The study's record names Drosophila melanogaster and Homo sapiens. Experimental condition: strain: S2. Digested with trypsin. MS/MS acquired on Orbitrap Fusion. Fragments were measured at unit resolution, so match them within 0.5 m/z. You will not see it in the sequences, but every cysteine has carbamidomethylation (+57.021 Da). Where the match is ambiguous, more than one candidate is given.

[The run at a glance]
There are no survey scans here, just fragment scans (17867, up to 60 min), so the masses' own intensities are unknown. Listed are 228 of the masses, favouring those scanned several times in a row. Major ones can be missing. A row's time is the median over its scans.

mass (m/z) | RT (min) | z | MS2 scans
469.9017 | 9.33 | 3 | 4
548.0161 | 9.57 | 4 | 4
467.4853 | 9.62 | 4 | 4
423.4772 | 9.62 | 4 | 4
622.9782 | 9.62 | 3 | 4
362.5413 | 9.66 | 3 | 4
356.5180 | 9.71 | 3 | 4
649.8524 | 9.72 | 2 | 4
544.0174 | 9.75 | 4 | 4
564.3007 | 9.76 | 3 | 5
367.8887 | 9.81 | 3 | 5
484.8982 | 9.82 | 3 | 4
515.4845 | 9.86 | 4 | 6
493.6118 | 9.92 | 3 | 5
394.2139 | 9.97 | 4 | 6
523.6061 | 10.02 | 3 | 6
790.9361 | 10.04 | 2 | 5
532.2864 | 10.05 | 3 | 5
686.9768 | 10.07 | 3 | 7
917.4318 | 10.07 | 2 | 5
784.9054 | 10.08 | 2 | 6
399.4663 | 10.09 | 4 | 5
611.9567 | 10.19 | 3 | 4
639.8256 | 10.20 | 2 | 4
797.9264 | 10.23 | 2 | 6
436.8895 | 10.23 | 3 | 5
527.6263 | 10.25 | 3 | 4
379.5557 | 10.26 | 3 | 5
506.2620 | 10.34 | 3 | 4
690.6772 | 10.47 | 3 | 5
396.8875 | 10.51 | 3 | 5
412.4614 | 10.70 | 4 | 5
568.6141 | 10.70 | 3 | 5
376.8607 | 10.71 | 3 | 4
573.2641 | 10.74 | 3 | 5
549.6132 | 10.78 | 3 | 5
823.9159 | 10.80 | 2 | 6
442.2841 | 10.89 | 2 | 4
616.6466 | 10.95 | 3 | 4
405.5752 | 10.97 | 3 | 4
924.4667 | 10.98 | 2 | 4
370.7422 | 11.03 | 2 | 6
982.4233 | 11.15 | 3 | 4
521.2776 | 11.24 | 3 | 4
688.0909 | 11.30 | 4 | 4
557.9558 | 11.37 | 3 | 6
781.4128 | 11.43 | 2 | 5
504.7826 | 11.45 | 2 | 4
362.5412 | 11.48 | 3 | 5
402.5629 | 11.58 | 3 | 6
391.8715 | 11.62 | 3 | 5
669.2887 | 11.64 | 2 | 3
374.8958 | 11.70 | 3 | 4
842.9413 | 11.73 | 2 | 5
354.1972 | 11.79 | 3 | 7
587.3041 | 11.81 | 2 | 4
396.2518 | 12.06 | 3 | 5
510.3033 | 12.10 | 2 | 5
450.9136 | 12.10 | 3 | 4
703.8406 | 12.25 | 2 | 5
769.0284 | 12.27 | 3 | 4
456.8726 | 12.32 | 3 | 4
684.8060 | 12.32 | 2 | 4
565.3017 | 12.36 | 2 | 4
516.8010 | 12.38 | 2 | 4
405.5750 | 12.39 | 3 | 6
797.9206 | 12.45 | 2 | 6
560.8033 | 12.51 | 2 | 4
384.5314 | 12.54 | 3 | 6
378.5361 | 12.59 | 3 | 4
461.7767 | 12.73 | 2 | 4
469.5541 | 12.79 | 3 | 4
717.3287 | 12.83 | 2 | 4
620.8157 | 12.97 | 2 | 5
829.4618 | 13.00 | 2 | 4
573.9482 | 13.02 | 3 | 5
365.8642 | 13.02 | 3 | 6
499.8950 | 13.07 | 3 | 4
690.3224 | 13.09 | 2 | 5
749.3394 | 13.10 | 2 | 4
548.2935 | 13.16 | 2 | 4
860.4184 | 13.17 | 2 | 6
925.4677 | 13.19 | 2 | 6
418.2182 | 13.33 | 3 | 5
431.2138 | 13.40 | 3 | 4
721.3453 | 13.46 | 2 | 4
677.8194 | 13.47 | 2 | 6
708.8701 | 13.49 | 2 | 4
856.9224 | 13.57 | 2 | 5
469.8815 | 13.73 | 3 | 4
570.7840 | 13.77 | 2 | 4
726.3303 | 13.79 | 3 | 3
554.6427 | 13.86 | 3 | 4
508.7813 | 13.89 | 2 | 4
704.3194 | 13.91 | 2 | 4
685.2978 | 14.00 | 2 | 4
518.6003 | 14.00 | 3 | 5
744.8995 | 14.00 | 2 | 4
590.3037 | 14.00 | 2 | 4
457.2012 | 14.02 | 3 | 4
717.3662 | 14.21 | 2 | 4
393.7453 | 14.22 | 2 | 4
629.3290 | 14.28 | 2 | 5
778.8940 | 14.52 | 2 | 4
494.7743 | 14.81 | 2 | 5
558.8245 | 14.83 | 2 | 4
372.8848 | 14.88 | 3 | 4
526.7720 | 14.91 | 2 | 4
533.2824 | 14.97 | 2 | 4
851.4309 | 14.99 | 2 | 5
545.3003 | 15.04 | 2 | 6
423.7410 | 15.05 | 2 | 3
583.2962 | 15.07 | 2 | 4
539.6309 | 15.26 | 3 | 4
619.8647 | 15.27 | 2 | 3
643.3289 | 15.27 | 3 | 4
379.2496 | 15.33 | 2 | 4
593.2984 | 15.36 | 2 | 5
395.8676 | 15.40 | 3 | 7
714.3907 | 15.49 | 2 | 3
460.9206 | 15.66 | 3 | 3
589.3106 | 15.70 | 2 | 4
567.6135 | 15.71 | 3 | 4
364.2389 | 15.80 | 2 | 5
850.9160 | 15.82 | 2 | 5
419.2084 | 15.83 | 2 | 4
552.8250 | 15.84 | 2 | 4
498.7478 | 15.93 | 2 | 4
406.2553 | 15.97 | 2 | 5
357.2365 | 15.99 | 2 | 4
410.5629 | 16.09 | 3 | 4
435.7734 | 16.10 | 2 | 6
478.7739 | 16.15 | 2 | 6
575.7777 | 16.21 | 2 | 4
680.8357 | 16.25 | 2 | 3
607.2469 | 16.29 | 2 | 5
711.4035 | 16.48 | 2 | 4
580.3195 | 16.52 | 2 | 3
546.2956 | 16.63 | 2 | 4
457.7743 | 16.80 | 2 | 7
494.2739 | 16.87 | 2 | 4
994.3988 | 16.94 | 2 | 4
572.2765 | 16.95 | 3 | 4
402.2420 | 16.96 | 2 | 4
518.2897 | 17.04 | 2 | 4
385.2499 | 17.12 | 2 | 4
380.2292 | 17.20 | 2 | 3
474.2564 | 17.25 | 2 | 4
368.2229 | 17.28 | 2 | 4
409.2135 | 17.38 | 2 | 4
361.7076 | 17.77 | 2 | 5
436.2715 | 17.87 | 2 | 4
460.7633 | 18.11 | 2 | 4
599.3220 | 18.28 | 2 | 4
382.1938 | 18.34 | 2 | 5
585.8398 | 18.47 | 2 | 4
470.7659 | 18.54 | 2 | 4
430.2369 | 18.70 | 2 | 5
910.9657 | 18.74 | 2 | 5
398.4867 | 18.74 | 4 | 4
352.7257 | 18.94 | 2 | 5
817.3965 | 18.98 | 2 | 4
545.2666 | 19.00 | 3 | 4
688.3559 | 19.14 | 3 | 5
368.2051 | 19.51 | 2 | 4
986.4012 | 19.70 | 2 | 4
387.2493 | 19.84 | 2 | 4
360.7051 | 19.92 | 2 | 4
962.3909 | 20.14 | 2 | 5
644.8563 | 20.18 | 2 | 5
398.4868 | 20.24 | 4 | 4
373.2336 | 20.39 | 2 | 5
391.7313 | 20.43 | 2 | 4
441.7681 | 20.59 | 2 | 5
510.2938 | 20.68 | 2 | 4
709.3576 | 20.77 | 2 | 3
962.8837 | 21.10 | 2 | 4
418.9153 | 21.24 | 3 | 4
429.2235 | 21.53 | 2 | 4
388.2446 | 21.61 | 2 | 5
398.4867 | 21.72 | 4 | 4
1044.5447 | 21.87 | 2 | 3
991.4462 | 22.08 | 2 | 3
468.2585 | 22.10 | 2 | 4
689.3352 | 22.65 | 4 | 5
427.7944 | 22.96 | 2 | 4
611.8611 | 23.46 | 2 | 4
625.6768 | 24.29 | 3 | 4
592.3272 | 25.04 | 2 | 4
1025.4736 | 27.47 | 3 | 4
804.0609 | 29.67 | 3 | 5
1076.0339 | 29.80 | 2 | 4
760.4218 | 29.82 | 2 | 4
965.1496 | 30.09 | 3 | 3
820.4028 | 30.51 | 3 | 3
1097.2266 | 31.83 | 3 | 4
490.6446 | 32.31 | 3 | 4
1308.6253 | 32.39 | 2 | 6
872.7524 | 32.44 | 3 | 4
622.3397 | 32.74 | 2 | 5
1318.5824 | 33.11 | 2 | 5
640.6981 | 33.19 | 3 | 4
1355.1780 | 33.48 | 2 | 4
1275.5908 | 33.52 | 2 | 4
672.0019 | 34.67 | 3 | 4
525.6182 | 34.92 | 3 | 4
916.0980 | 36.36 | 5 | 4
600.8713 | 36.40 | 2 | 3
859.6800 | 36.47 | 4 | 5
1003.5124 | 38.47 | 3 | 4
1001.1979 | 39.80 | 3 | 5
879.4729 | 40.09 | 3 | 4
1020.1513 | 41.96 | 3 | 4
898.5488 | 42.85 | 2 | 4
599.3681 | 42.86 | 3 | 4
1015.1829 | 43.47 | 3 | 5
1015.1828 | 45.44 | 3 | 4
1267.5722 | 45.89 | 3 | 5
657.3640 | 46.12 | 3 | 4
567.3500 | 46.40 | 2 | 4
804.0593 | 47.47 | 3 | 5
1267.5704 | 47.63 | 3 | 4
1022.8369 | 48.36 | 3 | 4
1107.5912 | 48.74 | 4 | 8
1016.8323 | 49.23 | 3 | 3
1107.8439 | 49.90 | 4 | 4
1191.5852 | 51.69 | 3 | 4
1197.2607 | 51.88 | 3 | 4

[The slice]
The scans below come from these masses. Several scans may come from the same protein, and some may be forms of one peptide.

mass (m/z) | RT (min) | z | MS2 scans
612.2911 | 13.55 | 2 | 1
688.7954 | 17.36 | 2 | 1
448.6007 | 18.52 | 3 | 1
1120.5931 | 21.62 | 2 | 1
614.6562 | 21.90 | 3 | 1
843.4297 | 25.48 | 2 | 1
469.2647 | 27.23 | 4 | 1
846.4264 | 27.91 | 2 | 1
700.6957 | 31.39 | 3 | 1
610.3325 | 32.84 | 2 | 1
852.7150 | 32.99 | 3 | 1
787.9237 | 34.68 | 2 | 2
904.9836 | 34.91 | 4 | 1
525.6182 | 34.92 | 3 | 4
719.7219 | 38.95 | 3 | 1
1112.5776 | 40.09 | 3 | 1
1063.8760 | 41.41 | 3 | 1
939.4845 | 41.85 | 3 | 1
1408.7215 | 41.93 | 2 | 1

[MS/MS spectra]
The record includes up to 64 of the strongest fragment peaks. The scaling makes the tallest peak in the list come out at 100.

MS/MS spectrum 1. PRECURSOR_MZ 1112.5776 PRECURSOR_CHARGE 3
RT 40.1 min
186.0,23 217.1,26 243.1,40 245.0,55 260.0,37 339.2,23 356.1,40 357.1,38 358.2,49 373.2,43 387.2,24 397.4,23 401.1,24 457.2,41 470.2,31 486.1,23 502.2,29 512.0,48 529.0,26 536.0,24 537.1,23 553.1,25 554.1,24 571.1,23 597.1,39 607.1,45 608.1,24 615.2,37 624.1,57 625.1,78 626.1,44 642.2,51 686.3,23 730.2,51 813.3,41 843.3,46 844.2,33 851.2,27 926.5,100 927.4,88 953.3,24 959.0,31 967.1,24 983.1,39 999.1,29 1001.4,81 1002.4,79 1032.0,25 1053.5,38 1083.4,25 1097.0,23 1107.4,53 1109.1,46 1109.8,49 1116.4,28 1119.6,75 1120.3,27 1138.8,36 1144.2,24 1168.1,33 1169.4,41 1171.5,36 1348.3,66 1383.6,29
Explained peaks:
- 260.0: y2 +LK
- 373.2: y3 +I
- 502.2: y4 +E
- 615.2: y5 +L
- 686.3: y6 +A
- 387.2: y7(2+) +S
- 1001.4: y9 +PM
- 1116.4: y10 +D
- 926.5: y16(2+)
- 983.1: y17(2+) +L
- 1119.6: y19(2+) +CL
- 1169.4: y20(2+) +V
- 1383.6: y24(2+)
- 356.1: b4
- 470.2: b5 +N
- 571.1: b6 +T
- 642.2: b7 +A
- 1168.1: b21(2+)
- 339.2: b4-NH3
- 553.1: b6-H2O
Top hit: LGGQNTAPFLVCLLPMHEQIDPMSALEILK
Estimated probability: 99%
Source protein: Pre-rRNA-processing protein TSR1 homolog (Tsr1, Q9VP47)

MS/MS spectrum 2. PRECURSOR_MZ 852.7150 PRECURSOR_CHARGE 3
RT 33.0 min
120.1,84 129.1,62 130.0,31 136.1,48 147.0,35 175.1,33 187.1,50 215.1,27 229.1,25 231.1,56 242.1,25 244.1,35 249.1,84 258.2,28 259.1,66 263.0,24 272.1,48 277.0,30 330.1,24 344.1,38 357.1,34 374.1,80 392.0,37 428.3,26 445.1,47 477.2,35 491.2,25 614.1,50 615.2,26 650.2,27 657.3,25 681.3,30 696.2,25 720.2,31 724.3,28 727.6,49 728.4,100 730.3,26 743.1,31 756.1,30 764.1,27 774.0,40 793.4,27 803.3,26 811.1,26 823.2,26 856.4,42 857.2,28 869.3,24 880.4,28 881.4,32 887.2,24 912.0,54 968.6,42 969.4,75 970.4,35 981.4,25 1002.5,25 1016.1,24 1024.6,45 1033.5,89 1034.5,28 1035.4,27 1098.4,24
Explained peaks:
- 147.0: y1 +K
- 477.2: y4 +CAV
- 614.1: y5 +H
- 743.1: y6 +E
- 856.4: y7 +L
- 969.4: y8 +I
- 1098.4: y9 +E
- 730.3: y12(2+) +MET
- 774.0: y13(2+) +S
- 912.0: y15(2+) +FE
- 1033.5: y17(2+) +EN
- 277.0: b2 +EF
- 392.0: b3 +D
- 491.2: b4 +V
- 881.4: b7 +ENF
- 229.1: y2-NH3
- 374.1: b3-H2O
- 249.1: a2
- 120.1: immonium F
- 615.2: y5+i
- 857.2: y7+i
- 970.4: y8+i
Top hit: EFDVENFESMETEILEHCAVK
Estimated probability: 99%
Source protein: Guanine nucleotide-binding protein-like 3 homolog (Ns1, Q8MT06)

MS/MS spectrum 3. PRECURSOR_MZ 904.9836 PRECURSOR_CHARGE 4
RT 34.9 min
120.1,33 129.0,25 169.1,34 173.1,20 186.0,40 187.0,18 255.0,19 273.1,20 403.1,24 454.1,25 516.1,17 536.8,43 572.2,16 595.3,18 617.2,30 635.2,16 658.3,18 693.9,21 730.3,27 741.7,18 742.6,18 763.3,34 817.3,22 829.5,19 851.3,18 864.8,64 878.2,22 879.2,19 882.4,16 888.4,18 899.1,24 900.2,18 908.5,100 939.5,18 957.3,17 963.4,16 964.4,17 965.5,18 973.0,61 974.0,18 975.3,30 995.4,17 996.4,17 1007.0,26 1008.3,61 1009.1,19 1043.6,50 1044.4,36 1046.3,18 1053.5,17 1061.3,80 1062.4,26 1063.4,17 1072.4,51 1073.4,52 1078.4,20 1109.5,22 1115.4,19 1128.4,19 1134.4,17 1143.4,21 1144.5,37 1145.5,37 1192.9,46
Explained peaks:
- 763.3: y6
- 878.2: y7 +D
- 975.3: y8 +P
- 1072.4: y9 +P
- 536.8: y9(2+)
- 1143.4: y10 +A
- 572.2: y10(2+)
- 973.0: y17(2+)
- 1192.9: y22(2+)
- 186.0: b2 +GQ
- 273.1: b3 +S
- 693.9: b14(2+)
- 129.0: y1-H2O
- 255.0: b3-H2O
- 1115.4: y20(2+) or y31(3+)
- 1144.5: y21(2+) or y32(3+)
- 120.1: immonium F
Top hit: GQSLNVNGLVHIPGLGDFQLSQVVAPPDPYKLDK as its M+1 isotope
Estimated probability: 75%
Other possibilities: GQSLNVN[Deamidated]GLVHIPGLGDFQLSQVVAPPDPYKLDK 10%
Either deamidation, or the instrument picked a heavier isotope.
Source protein: Pre-rRNA-processing protein TSR1 homolog (Tsr1, Q9VP47)

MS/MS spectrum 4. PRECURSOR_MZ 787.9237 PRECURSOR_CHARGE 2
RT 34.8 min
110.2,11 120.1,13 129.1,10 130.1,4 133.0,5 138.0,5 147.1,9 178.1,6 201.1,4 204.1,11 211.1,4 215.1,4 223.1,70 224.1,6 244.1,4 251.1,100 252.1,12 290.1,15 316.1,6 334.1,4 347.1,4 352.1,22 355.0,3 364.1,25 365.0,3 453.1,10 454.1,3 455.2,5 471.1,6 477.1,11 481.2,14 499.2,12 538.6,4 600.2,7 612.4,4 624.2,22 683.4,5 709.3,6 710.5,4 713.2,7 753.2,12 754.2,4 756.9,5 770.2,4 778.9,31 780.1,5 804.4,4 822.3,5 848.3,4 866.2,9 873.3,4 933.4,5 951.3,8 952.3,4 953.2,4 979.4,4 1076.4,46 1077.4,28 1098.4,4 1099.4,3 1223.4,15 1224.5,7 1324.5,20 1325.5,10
Explained peaks:
- 147.1: y1 +K
- 204.1: y2 +G
- 364.1: y3 +C
- 477.1: y4 +L
- 624.2: y5 +F
- 753.2: y6 +E
- 866.2: y7 +L
- 979.4: y8 +L
- 1076.4: y9 +P
- 1223.4: y10 +F
- 612.4: y10(2+)
- 1324.5: y11 +T
- 251.1: b2 +HL
- 352.1: b3 +T
- 499.2: b4 +F
- 709.3: b6 +PL
- 822.3: b7 +L
- 951.3: b8 +E
- 1098.4: b9 +F
- 129.1: y1-H2O
- 347.1: y3-NH3
- 848.3: y7-H2O
- 334.1: b3-H2O
- 481.2: b4-H2O
- 804.4: b7-H2O
- 933.4: b8-H2O
- 223.1: a2
- 471.1: a4
- 778.9: precursor-H2O(2+)
- 120.1: immonium F
- 365.0: y3+i
- 754.2: y6+i
- 952.3: b8+i
- 1077.4: y9+i
- 1099.4: b9+i
- 1224.5: y10+i
- 1325.5: y11+i
Top hit: HLTFPLLEFLCGK
Estimated probability: 99%
Source protein: Eukaryotic translation initiation factor 3 subunit E (eIF3e, O77410)

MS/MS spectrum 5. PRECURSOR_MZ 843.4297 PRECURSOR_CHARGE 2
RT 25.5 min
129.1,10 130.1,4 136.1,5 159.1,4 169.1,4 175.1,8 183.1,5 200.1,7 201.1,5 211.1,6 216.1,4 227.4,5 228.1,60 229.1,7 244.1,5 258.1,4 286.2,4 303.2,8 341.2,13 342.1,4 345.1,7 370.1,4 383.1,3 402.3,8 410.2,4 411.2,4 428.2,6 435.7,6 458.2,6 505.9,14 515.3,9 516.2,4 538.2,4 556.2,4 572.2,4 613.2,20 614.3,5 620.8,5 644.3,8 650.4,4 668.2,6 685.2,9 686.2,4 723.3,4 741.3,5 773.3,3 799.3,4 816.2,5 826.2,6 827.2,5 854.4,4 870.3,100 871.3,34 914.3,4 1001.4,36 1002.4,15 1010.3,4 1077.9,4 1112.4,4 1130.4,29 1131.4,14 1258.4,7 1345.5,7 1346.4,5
Explained peaks:
- 175.1: y1 +R
- 303.2: y2 +Q
- 402.3: y3 +V
- 515.3: y4 +L
- 644.3: y5 +E
- 773.3: y6 +E
- 870.3: y7 +P
- 435.7: y7(2+)
- 1001.4: y8 +M
- 1130.4: y9 +E
- 1258.4: y10 +Q
- 1345.5: y11 +S
- 228.1: b2 +LN
- 341.2: b3 +L
- 428.2: b4 +S
- 556.2: b5 +Q
- 685.2: b6 +E
- 816.2: b7 +M
- 286.2: y2-NH3
- 1112.4: y9-H2O
- 211.1: b2-NH3
- 410.2: b4-H2O
- 411.2: b4-NH3
- 538.2: b5-H2O
- 668.2: b6-NH3
- 799.3: b7-NH3
- 200.1: a2
- 516.2: y4+i
- 686.2: b6+i
- 871.3: y7+i
- 1002.4: y8+i
- 1131.4: y9+i
- 1346.4: y11+i
Top hit: LNLSQEMPEELVQR
Estimated probability: 99%
Source protein: Eukaryotic translation initiation factor 3 subunit E (eIF3e, O77410)

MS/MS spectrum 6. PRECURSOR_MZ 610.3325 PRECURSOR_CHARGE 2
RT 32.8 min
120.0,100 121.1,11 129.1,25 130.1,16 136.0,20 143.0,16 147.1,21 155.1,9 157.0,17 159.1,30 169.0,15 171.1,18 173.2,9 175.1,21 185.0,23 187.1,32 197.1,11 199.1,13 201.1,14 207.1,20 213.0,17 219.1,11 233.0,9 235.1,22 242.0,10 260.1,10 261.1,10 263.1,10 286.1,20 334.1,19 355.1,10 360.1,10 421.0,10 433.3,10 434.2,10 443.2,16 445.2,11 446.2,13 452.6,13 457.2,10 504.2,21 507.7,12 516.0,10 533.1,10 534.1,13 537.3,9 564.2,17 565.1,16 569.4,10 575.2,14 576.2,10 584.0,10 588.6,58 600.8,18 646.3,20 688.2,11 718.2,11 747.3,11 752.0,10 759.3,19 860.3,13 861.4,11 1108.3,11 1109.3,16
Explained peaks:
- 147.1: y1 +K
- 260.1: y2 +L
- 446.2: y4 +SV
- 575.2: y5 +E
- 646.3: y6 +A
- 759.3: y7 +I
- 860.3: y8 +T
- 504.2: y9(2+) +F
- 213.0: b2 +DP
- 360.1: b3 +F
- 129.1: y1-H2O
- 443.2: b4-H2O
- 185.0: a2
- 120.0: immonium F
Top hit: DPFTIAESVLK
Estimated probability: 99%
Source protein: Guanine nucleotide-binding protein-like 3 homolog (Ns1, Q8MT06)

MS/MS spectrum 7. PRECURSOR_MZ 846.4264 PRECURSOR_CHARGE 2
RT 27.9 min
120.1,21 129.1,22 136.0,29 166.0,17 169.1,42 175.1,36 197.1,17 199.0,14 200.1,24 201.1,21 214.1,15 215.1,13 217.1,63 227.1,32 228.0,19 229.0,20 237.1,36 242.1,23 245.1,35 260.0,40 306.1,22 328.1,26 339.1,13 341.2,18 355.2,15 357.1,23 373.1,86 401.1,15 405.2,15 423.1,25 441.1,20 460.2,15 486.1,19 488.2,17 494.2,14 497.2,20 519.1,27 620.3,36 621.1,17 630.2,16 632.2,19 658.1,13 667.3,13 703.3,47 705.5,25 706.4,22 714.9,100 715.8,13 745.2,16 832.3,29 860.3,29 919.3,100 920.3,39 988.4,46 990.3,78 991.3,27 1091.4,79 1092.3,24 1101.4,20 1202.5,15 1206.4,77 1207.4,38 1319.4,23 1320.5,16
Explained peaks:
- 175.1: y1 +R
- 306.1: y2 +M
- 405.2: y3 +V
- 519.1: y4 +N
- 632.2: y5 +L
- 703.3: y6 +A
- 832.3: y7 +E
- 919.3: y8 +S
- 460.2: y8(2+)
- 990.3: y9 +A
- 1091.4: y10 +T
- 1206.4: y11 +D
- 1319.4: y12 +L
- 245.1: b2 +IM
- 373.1: b3 +Q
- 486.1: b4 +L
- 860.3: b8
- 355.2: b3-H2O
- 217.1: a2
- 745.2: a7
- 920.3: y8+i
- 991.3: y9+i
- 1092.3: y10+i
- 1207.4: y11+i
- 1320.5: y12+i
Top hit: IMQLDTASEALNVMR
Estimated probability: 99%
Source protein: Pre-rRNA-processing protein TSR1 homolog (Tsr1, Q9VP47)

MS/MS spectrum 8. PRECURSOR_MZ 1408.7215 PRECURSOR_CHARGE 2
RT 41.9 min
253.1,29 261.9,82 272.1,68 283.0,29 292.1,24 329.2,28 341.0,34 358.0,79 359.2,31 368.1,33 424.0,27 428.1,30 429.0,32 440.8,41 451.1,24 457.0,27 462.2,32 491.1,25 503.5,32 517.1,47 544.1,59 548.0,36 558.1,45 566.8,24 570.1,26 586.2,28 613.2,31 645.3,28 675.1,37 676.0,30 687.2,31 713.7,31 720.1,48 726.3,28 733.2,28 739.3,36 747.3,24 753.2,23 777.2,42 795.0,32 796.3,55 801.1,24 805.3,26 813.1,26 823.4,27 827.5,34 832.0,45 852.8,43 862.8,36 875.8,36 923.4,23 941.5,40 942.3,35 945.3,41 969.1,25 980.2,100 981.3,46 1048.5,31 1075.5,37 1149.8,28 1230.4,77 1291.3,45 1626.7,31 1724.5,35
Explained peaks:
- 358.0: y3 +NPK
- 558.1: y5 +SI
- 687.2: y6 +E
- 1230.4: y11
- 1626.7: y15
- 862.8: y16(2+) +P
- 795.0: b7
- 923.4: b8 +Q
- 980.2: b9 +G
- 777.2: b7-H2O
- 981.3: b9+i
Top hit: IFNMMSAQGIPTPVVALMDLESINPK
Estimated probability: 90%
Source protein: Pre-rRNA-processing protein TSR1 homolog (Tsr1, Q9VP47)

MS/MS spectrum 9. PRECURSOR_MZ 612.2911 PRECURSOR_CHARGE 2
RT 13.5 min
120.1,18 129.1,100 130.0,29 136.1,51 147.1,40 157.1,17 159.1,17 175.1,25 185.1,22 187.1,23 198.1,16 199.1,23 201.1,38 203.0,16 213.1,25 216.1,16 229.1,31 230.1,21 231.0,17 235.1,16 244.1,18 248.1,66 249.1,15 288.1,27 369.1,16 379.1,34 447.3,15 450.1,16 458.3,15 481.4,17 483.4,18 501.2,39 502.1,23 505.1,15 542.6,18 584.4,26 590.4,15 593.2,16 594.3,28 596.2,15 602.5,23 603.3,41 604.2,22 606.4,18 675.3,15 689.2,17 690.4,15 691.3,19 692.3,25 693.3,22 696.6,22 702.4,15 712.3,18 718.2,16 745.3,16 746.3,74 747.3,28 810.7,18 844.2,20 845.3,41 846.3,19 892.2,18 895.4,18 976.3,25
Explained peaks:
- 147.1: y1 +K
- 248.1: y2 +T
- 501.2: y5 +PGV
- 689.2: y7 +ST
- 746.3: y8 +G
- 845.3: y9 +V
- 379.1: b3 +SCM
- 976.3: b10
- 129.1: y1-H2O
- 450.1: a4
- 603.3: precursor-H2O(2+)
- 747.3: y8+i
- 846.3: y9+i
Top hit: SCMVGSTPGVTK
Estimated probability: 99%
Source protein: Guanine nucleotide-binding protein-like 3 homolog (Ns1, Q8MT06)

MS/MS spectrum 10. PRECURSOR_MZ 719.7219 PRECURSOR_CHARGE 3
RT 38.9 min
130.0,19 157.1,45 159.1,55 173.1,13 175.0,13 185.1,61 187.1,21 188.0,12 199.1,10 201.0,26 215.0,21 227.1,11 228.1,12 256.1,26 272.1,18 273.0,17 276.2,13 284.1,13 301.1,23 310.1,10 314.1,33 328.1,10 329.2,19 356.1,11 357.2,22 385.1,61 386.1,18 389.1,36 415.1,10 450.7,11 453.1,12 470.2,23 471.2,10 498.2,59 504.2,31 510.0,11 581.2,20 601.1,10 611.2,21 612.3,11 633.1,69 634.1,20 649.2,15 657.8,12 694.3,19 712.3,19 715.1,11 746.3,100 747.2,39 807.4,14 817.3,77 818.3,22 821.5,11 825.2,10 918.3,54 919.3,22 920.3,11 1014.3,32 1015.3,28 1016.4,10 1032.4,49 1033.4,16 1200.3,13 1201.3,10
Explained peaks:
- 175.0: y1 +R
- 389.1: y3 +LT
- 504.2: y4 +D
- 633.1: y5 +E
- 746.3: y6 +L
- 817.3: y7 +A
- 918.3: y8 +T
- 1032.4: y9 +N
- 185.1: b2 +LA
- 256.1: b3 +A
- 385.1: b4 +E
- 498.2: b5 +I
- 611.2: b6 +L
- 712.3: b7 +T
- 821.5: y14-H2O(2+)
- 694.3: b7-H2O
- 807.4: b8-H2O
- 228.1: a3
- 157.1: a2 or y1-H2O
- 470.2: b9(2+) or a5
- 159.1: immonium W
- 386.1: b4+i
- 634.1: y5+i
- 747.2: y6+i
- 818.3: y7+i
- 919.3: y8+i
- 1033.4: y9+i
Top hit: LAAEILTLNWNTALEDLTR
Estimated probability: 99%
Source protein: Eukaryotic translation initiation factor 3 subunit E (eIF3e, O77410)

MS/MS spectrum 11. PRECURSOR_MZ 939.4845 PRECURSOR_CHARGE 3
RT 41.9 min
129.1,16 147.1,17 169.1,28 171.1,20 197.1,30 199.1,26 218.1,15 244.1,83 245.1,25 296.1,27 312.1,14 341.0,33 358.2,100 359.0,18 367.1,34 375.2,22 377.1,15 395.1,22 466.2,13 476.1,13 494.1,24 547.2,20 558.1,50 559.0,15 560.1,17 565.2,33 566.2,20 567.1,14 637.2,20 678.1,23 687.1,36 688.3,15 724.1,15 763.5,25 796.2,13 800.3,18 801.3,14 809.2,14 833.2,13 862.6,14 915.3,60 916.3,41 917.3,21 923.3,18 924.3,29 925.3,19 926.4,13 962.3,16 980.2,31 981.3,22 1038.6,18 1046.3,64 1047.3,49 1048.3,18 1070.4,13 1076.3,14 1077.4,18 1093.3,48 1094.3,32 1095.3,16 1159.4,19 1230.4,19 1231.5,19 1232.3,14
Same neutral mass as scan 8, at another charge and at about the same time. Shared peaks include scan 8's b8, b9, y3, y5, y6, y11 and y16(2+).
Explained peaks:
- 147.1: y1 +K
- 244.1: y2 +P
- 358.2: y3 +N
- 558.1: y5 +SI
- 687.1: y6 +E
- 800.3: y7 +L
- 915.3: y8 +D
- 1046.3: y9 +M
- 1159.4: y10 +L
- 1230.4: y11 +A
- 763.5: y14(2+) +PVV
- 862.6: y16(2+) +PT
- 637.2: b5
- 724.1: b6 +S
- 923.3: b8 +AQ
- 980.2: b9 +G
- 1093.3: b10 +I
- 341.0: y3-NH3
- 962.3: b9-H2O
- 1076.3: b10-NH3
- 359.0: y3+i
- 559.0: y5+i
- 916.3: y8+i
- 981.3: b9+i
- 1047.3: y9+i
- 1094.3: b10+i
Top hit: IFNMMSAQGIPTPVVALMDLESINPK
Estimated probability: 99%
Source protein: Pre-rRNA-processing protein TSR1 homolog (Tsr1, Q9VP47)

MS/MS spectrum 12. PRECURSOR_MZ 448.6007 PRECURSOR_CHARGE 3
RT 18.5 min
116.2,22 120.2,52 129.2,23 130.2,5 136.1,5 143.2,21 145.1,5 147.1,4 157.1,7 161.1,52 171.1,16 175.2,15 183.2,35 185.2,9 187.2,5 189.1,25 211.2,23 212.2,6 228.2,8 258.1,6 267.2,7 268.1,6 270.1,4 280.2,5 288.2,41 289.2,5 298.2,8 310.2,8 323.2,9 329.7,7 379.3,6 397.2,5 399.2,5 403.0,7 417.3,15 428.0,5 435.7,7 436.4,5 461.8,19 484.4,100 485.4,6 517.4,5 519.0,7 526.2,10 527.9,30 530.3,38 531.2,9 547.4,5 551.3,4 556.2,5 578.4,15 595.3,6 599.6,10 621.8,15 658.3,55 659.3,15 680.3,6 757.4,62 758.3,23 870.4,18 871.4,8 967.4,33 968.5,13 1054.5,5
Explained peaks: none
Top hit: unidentified

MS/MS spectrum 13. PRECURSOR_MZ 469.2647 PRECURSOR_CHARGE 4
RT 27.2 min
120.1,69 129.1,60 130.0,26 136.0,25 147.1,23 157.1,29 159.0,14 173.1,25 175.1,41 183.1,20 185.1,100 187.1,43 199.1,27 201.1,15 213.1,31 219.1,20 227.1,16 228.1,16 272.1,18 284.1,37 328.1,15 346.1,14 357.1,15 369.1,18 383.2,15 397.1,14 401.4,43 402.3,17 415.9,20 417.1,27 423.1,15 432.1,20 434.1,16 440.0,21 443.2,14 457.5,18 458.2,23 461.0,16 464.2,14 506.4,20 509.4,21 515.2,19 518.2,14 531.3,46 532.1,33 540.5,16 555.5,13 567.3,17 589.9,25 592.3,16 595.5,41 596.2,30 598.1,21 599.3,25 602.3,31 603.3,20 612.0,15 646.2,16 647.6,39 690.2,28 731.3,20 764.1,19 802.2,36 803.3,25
Explained peaks:
- 175.1: y1 +R
- 515.2: y4 +VLK
- 602.3: y5 +S
- 731.3: y6 +E
- 458.2: y8(2+) +IA
- 157.1: b2 +VG
- 272.1: b3 +D
- 596.2: b6-H2O
- 129.1: a2
- 802.2: y14(2+) or y7
- 120.1: immonium F
Top hit: VGDVKDPFTIAESVLKR
Estimated probability: 99%
Source protein: Guanine nucleotide-binding protein-like 3 homolog (Ns1, Q8MT06)

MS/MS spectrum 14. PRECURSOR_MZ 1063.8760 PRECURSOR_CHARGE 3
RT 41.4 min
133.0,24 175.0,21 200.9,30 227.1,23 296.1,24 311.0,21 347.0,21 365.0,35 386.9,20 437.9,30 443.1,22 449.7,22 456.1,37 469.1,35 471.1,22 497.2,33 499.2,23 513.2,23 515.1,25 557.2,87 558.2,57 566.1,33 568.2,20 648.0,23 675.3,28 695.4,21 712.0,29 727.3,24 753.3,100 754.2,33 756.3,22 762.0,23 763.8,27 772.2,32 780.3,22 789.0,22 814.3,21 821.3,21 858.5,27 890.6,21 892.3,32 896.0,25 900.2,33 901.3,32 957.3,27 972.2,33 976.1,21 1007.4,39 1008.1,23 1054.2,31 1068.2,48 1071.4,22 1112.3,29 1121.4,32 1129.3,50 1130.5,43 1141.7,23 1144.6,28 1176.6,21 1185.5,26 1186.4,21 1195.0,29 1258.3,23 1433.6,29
Explained peaks:
- 175.0: y1 +R
- 557.2: y5
- 753.3: y7 +PV
- 900.2: y8 +F
- 515.1: y9(2+) +E
- 1068.2: y19(2+)
- 499.2: b5
- 772.2: b7 +CL
- 780.3: b14(2+)
- 443.1: y4-NH3
- 754.2: y7+i
Top hit: VSQALCLPVSVYELVENSATEFPVPDAVR
Estimated probability: 90%
Source protein: TBC1 domain family member 23 (TBC1D23, Q9VPW9)

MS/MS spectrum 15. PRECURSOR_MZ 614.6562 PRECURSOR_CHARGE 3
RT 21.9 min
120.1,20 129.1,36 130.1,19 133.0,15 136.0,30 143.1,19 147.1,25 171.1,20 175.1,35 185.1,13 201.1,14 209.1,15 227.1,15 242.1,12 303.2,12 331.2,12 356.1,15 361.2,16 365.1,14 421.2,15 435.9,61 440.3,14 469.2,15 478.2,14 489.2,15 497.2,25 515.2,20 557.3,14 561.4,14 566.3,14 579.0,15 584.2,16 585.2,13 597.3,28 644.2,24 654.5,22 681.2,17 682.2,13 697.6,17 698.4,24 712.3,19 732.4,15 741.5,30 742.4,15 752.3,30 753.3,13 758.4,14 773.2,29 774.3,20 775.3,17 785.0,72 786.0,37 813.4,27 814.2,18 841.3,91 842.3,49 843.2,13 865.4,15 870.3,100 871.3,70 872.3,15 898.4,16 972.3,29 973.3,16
Relative to scan 5, the neutral mass is about 156.10 Da heavier. Shared peaks include that scan's y1, y2, y4, y5, y6, y7 and y7(2+). Moved by the same mass: scan 5's b3 to 497.2 (b4 here), b4 to 584.2 (b5 here), b5 to 712.3 (b6 here), b6 to 841.3 (b7 here).
Explained peaks:
- 175.1: y1 +R
- 303.2: y2 +Q
- 515.2: y4 +LV
- 644.2: y5 +E
- 773.2: y6 +E
- 870.3: y7 +P
- 435.9: y7(2+)
- 136.0: b2(2+) +RL
- 497.2: b4 +NL
- 584.2: b5 +S
- 712.3: b6 +Q
- 841.3: b7 +E
- 421.2: b7(2+)
- 129.1: a1
- 242.1: a2
- 356.1: a3
- 842.3: b7+i
- 871.3: y7+i
Top hit: RLNLSQEMPEELVQR
Estimated probability: 99%
Source protein: Eukaryotic translation initiation factor 3 subunit E (eIF3e, O77410)

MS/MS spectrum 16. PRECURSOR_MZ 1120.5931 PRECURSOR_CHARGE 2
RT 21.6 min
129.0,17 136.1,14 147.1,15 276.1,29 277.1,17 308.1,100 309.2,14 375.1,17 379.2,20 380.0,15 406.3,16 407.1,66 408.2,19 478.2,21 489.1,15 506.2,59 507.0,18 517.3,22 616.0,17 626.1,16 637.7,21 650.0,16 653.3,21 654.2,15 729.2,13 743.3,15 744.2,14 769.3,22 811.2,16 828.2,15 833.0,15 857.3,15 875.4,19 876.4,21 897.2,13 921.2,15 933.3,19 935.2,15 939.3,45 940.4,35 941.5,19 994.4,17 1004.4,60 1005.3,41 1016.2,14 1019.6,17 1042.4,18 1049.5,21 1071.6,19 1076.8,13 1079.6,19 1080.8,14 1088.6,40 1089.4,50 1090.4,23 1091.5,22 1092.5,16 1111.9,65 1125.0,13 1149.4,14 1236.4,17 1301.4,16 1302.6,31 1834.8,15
Explained peaks:
- 147.1: y1 +K
- 276.1: y2 +E
- 375.1: y3 +V
- 1004.4: y8
- 1091.5: y9 +S
- 308.1: b3 +LGH
- 407.1: b4 +V
- 506.2: b5 +V
- 653.3: b6 +M[Oxidation]
- 811.2: b8 +GT
- 939.3: b9 +Q
- 1149.4: b11 +PL
- 1236.4: b12 +S
- 129.0: y1-H2O
- 379.2: a4
- 478.2: a5
- 1111.9: precursor-H2O(2+)
- 136.1: immonium Y
- 408.2: b4+i
- 507.0: b5+i
- 1005.3: y8+i
- 1092.5: y9+i
Top hit: LGHVVM[Oxidation]GTQPLSPYQQLVEK
Estimated probability: 99%
Source protein: Eukaryotic translation initiation factor 3 subunit E (eIF3e, O77410)

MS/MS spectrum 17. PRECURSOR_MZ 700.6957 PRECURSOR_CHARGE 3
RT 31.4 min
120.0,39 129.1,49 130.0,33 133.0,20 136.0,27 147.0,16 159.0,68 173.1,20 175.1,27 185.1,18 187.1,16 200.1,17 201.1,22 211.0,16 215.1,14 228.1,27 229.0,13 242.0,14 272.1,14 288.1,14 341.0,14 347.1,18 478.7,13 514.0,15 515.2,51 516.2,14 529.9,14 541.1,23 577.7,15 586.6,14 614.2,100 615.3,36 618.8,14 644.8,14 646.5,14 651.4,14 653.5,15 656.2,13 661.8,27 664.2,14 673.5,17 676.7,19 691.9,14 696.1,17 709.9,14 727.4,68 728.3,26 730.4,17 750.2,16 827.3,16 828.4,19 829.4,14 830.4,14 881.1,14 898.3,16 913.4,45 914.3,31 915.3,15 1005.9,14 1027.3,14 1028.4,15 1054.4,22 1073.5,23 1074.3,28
Explained peaks:
- 175.1: y1 +R
- 288.1: y2 +I
- 201.1: y3(2+) +L
- 515.2: y4 +N
- 614.2: y5 +V
- 727.4: y6 +I
- 913.4: y7 +W
- 1073.5: y8 +C
- 228.1: b2 +LN
- 827.3: b7
- 898.3: b8 +A
- 1027.3: b9 +E
- 211.0: b2-NH3
- 341.0: b3-H2O
- 200.1: a2
- 159.0: immonium W
- 516.2: y4+i
- 615.3: y5+i
- 728.3: y6+i
- 914.3: y7+i
Top hit: LNMKPNEAECWIVNLIR
Estimated probability: 99%
Source protein: Eukaryotic translation initiation factor 3 subunit E (eIF3e, O77410)

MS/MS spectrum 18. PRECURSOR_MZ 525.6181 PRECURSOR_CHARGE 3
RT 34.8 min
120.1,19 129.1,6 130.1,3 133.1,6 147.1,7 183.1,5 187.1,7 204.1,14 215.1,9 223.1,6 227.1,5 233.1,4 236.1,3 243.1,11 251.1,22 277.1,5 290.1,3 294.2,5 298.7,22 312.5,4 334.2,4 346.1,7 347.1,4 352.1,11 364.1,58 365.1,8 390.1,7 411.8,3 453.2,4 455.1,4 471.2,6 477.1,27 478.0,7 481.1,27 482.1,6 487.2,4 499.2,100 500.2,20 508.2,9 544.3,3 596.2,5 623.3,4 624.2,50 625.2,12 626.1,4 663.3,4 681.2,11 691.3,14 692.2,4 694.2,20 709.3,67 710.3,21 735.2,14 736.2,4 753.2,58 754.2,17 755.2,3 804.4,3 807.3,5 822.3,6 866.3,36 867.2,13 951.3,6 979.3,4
Same neutral mass as scan 4, in a different charge state and at about the same time. Shared peaks include that scan's y1, y2, y3, y4, y5, y6, y7 and y8.
Explained peaks:
- 147.1: y1 +K
- 204.1: y2 +G
- 364.1: y3 +C
- 477.1: y4 +L
- 624.2: y5 +F
- 753.2: y6 +E
- 866.3: y7 +L
- 979.3: y8 +L
- 251.1: b2 +HL
- 352.1: b3 +T
- 499.2: b4 +F
- 596.2: b5 +P
- 298.7: b5(2+)
- 709.3: b6 +L
- 822.3: b7 +L
- 411.8: b7(2+)
- 951.3: b8 +E
- 129.1: y1-H2O
- 233.1: b2-H2O
- 691.3: b6-H2O
- 804.4: b7-H2O
- 223.1: a2
- 471.2: a4
- 481.1: b4-H2O or y8-H2O(2+)
- 120.1: immonium F
- 365.1: y3+i
- 478.0: y4+i
- 500.2: b4+i
- 625.2: y5+i
- 692.2: b6-H2O+i
- 710.3: b6+i
- 754.2: y6+i
- 867.2: y7+i
Top hit: HLTFPLLEFLCGK
Estimated probability: 99%
Source protein: Eukaryotic translation initiation factor 3 subunit E (eIF3e, O77410)

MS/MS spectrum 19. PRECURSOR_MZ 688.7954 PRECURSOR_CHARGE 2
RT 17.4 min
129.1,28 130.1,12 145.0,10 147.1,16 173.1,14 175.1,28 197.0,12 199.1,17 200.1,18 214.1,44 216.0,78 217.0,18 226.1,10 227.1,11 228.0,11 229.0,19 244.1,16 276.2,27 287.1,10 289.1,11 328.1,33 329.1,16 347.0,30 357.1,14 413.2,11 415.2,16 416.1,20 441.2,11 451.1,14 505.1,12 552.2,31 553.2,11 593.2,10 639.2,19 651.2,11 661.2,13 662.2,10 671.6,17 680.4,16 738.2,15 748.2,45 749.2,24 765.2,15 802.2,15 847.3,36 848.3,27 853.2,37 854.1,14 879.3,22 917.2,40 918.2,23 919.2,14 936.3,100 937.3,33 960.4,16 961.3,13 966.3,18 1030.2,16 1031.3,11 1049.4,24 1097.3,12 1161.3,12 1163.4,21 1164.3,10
Explained peaks:
- 175.1: y1 +R
- 276.2: y2 +T
- 639.2: y5 +TM[Oxidation]D
- 802.2: y6 +Y
- 917.2: y7 +D
- 1030.2: y8 +I
- 1161.3: y9 +M
- 216.0: b2 +TN
- 347.0: b3 +M
- 738.2: b6 +IDY
- 199.1: b2-NH3
- 918.2: y7+i
- 1031.3: y8+i
Top hit: TNMIDYTM[Oxidation]DTR
Estimated probability: 99%
Source protein: Eukaryotic translation initiation factor 3 subunit E (eIF3e, O77410)

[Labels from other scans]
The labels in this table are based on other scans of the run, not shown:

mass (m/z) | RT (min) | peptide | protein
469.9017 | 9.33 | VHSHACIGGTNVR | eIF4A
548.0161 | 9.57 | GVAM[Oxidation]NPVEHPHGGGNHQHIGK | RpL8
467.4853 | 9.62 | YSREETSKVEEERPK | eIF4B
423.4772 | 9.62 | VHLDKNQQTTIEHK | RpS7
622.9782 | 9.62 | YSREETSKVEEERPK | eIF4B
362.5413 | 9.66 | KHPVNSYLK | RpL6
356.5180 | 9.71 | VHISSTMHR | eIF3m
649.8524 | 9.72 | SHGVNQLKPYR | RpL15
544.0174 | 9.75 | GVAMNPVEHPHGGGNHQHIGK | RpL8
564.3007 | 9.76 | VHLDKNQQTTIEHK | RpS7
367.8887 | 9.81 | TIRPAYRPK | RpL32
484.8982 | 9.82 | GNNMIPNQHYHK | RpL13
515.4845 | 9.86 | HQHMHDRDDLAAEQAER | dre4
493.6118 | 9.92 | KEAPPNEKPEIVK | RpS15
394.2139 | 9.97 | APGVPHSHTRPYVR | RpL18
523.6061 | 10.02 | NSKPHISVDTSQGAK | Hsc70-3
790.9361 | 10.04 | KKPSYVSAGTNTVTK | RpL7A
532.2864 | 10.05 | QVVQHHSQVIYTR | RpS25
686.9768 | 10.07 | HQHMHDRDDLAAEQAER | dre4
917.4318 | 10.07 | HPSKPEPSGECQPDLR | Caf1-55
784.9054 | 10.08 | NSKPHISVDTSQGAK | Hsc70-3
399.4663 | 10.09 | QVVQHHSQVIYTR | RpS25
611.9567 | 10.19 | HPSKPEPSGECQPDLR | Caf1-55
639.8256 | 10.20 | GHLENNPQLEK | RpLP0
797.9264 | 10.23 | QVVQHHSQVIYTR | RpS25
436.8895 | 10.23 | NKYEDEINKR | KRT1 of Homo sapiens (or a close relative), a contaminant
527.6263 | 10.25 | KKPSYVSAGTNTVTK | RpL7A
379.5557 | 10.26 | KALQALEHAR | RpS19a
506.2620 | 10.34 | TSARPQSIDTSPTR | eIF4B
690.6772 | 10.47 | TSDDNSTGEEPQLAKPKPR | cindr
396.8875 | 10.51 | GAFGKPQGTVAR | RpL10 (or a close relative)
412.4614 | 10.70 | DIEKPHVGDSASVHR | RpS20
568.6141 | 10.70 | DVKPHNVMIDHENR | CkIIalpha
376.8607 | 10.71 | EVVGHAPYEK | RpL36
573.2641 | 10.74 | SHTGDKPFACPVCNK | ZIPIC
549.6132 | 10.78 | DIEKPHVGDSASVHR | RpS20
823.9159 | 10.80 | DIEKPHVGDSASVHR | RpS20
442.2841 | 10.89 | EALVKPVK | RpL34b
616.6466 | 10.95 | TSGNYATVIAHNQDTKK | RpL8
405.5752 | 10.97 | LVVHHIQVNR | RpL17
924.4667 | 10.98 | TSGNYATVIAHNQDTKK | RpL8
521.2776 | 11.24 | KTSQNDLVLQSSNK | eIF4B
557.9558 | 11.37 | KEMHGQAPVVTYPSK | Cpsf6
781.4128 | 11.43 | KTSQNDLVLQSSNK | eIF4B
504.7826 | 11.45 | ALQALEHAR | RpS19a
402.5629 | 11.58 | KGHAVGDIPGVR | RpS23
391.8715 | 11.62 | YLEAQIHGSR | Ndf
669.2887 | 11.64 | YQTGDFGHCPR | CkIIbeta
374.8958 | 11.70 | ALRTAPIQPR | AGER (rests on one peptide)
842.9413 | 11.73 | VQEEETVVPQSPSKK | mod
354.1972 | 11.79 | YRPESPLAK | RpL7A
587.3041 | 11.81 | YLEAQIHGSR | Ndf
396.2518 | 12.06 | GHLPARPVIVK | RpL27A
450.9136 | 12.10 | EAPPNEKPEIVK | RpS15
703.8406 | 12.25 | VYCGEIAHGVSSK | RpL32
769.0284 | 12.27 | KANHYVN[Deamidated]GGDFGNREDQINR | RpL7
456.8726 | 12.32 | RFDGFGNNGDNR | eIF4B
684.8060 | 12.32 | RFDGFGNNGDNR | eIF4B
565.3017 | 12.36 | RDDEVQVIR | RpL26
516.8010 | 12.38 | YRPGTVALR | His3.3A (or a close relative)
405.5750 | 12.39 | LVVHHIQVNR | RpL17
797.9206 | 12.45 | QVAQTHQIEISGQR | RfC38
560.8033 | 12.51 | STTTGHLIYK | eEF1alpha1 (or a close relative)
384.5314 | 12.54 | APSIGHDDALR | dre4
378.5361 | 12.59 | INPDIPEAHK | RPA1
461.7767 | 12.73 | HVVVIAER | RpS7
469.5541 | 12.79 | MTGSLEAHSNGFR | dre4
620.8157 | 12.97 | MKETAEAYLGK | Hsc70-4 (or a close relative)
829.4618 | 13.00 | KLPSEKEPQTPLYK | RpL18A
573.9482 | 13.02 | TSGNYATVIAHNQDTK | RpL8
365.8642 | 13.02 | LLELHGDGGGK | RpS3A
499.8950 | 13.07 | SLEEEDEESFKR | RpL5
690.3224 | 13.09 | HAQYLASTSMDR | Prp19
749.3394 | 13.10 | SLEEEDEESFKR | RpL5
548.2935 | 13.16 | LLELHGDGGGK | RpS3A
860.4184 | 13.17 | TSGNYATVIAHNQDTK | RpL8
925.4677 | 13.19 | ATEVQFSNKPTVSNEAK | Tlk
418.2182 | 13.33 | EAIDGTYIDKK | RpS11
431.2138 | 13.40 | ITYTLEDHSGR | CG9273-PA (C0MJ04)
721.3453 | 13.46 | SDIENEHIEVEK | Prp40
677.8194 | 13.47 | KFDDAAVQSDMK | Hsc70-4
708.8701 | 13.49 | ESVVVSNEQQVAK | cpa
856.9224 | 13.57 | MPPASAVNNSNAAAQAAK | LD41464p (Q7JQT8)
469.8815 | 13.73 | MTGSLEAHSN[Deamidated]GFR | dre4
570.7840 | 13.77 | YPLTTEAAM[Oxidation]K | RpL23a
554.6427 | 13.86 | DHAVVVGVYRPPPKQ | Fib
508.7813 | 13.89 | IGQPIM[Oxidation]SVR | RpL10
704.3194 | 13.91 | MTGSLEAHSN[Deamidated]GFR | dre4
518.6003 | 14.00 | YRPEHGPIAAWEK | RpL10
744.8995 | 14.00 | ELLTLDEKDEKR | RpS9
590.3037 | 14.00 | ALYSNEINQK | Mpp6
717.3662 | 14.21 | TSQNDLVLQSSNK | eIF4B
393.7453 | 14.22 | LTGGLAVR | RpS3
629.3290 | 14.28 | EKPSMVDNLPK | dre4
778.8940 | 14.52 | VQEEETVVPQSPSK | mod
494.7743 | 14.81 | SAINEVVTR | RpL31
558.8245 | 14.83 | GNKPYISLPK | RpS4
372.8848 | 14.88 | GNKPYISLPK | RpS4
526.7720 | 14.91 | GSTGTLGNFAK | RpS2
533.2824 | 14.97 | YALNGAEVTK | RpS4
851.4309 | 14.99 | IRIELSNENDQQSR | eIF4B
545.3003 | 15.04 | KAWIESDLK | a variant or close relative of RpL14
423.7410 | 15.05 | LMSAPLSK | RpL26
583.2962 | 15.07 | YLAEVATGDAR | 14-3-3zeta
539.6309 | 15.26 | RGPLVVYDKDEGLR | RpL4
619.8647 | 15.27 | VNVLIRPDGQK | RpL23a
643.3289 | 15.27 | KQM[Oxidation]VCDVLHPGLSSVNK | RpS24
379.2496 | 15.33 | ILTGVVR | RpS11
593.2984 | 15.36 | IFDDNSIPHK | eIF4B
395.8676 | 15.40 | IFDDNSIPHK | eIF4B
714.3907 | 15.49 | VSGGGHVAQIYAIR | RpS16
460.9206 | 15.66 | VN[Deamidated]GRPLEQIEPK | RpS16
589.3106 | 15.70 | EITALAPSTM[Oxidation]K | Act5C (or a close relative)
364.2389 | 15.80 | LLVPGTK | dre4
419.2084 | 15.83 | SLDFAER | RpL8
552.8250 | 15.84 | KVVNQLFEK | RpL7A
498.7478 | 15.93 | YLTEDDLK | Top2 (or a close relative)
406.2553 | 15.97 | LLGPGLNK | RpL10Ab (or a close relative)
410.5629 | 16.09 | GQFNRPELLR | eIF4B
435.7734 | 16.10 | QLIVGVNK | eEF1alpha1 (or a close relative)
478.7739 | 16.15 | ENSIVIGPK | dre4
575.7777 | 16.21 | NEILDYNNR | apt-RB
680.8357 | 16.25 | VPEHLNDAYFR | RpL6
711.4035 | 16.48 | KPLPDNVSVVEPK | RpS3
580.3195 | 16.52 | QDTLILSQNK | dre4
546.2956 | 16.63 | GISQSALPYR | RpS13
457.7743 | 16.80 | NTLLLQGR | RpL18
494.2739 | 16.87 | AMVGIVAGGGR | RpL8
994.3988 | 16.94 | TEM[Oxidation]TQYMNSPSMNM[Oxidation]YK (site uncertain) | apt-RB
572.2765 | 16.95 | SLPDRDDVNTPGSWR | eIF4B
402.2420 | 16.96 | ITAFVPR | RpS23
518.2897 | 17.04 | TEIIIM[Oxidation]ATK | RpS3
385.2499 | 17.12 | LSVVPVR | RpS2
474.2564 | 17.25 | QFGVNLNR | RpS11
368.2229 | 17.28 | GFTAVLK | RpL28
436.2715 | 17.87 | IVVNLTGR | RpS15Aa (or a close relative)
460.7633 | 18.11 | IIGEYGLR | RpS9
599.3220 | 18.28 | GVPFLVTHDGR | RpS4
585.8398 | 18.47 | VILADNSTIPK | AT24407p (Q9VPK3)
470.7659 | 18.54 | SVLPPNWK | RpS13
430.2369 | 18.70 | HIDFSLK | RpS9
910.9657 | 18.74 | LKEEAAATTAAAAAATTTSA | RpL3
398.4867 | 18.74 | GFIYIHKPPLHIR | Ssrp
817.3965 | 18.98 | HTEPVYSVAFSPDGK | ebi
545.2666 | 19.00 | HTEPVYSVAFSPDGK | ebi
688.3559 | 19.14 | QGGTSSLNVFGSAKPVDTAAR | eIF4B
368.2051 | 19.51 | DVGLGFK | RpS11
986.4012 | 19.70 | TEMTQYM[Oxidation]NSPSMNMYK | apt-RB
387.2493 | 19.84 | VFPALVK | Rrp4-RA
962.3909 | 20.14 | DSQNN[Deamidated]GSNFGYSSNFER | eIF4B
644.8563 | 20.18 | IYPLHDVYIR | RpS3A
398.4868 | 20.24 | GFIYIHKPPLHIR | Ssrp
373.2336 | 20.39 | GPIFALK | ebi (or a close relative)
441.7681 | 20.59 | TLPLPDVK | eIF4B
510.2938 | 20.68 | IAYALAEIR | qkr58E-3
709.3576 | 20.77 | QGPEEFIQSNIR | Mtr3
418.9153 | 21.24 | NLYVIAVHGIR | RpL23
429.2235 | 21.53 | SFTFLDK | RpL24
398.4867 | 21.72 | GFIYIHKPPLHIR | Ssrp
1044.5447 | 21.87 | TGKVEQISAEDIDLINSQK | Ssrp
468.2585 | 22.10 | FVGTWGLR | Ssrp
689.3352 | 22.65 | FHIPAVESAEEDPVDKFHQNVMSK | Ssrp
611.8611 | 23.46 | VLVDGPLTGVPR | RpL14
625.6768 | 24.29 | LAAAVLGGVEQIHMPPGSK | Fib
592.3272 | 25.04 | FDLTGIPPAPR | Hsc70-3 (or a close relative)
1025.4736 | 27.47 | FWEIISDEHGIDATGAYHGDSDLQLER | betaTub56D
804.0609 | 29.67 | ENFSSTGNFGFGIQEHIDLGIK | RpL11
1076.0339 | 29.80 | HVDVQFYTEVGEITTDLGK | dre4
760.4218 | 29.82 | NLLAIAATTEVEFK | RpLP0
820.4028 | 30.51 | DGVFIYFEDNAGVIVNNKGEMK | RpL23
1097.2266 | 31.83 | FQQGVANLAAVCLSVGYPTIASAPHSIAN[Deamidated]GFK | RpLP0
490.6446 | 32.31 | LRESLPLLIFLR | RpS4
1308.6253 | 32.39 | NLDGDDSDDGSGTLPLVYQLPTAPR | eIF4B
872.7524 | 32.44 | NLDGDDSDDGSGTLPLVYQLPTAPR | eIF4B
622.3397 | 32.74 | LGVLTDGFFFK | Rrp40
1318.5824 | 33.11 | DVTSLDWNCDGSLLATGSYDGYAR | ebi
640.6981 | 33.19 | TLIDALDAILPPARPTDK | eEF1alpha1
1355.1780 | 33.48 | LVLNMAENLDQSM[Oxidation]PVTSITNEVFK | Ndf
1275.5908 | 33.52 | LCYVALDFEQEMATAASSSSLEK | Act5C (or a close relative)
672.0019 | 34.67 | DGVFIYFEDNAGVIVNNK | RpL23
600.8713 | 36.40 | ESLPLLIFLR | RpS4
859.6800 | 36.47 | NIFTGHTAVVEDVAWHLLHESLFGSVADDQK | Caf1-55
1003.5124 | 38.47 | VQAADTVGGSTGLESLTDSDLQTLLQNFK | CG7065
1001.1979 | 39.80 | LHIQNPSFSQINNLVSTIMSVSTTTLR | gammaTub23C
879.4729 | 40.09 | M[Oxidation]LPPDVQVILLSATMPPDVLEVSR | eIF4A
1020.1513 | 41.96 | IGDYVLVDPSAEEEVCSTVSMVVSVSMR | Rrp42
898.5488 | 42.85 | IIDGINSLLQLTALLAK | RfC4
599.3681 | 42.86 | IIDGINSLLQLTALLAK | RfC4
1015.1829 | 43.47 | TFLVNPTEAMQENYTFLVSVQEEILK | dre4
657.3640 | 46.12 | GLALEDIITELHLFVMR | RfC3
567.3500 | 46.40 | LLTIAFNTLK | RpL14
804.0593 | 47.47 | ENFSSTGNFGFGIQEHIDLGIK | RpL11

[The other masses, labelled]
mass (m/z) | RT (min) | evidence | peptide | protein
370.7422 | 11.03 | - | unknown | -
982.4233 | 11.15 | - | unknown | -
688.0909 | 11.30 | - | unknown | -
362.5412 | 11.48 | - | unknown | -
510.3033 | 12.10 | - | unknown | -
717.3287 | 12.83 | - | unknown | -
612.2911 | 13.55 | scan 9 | SCMVGSTPGVTK | Ns1
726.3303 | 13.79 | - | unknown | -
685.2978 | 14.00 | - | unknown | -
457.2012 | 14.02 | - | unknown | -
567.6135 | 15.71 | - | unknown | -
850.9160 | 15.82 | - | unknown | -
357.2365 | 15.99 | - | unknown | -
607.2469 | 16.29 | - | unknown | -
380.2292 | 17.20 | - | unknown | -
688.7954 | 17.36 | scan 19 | TNMIDYTM[Oxidation]DTR | eIF3e
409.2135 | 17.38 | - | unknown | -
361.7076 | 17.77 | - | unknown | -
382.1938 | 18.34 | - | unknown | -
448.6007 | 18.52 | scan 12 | unknown | -
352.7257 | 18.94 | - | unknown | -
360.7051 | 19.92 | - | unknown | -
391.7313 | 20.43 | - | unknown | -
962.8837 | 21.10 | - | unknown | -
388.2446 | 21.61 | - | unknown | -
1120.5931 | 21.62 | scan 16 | LGHVVM[Oxidation]GTQPLSPYQQLVEK | eIF3e
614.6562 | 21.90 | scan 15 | RLNLSQEMPEELVQR | eIF3e
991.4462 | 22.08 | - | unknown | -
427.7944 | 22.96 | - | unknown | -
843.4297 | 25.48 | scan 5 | LNLSQEMPEELVQR | eIF3e
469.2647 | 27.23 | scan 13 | VGDVKDPFTIAESVLKR | Ns1
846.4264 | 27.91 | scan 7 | IMQLDTASEALNVMR | Tsr1
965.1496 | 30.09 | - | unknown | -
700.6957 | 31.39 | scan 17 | LNMKPNEAECWIVNLIR | eIF3e
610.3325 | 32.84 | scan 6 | DPFTIAESVLK | Ns1
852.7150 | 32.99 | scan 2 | EFDVENFESMETEILEHCAVK | Ns1
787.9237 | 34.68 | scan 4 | HLTFPLLEFLCGK | eIF3e
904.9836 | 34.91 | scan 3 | GQSLNVNGLVHIPGLGDFQLSQVVAPPDPYKLDK as its M+1 isotope (uncertain) | Tsr1
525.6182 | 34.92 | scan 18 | HLTFPLLEFLCGK | eIF3e
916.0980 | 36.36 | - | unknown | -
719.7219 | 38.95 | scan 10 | LAAEILTLNWNTALEDLTR | eIF3e
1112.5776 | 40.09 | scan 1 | LGGQNTAPFLVCLLPMHEQIDPMSALEILK | Tsr1
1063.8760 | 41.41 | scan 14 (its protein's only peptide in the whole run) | VSQALCLPVSVYELVENSATEFPVPDAVR | TBC1D23 (rests on one peptide)
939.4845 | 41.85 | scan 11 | IFNMMSAQGIPTPVVALMDLESINPK | Tsr1
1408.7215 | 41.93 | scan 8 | IFNMMSAQGIPTPVVALMDLESINPK | Tsr1
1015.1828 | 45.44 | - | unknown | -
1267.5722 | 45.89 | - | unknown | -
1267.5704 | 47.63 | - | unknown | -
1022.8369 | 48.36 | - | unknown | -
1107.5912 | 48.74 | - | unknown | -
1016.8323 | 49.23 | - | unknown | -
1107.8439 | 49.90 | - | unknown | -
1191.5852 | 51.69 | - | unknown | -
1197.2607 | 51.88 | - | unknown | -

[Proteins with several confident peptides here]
- Scans 1, 3, 7, 8 and 11: 4 peptides of Pre-rRNA-processing protein TSR1 homolog (Tsr1, Q9VP47). These scans cover residues 78-107, 180-205, 227-241 and 288-321 of its 814 residues.
- Scans 2, 6, 9 and 13: 4 peptides of Guanine nucleotide-binding protein-like 3 homolog (Ns1, Q8MT06). These scans cover residues 292-303, 341-357 and 441-461 of its 581 residues.
- Scans 4, 5, 10, 15, 16, 17, 18 and 19: 7 peptides of Eukaryotic translation initiation factor 3 subunit E (eIF3e, O77410). These scans cover residues 17-29, 48-58, 60-74, 171-189, 354-370 and 382-401 of its 435 residues.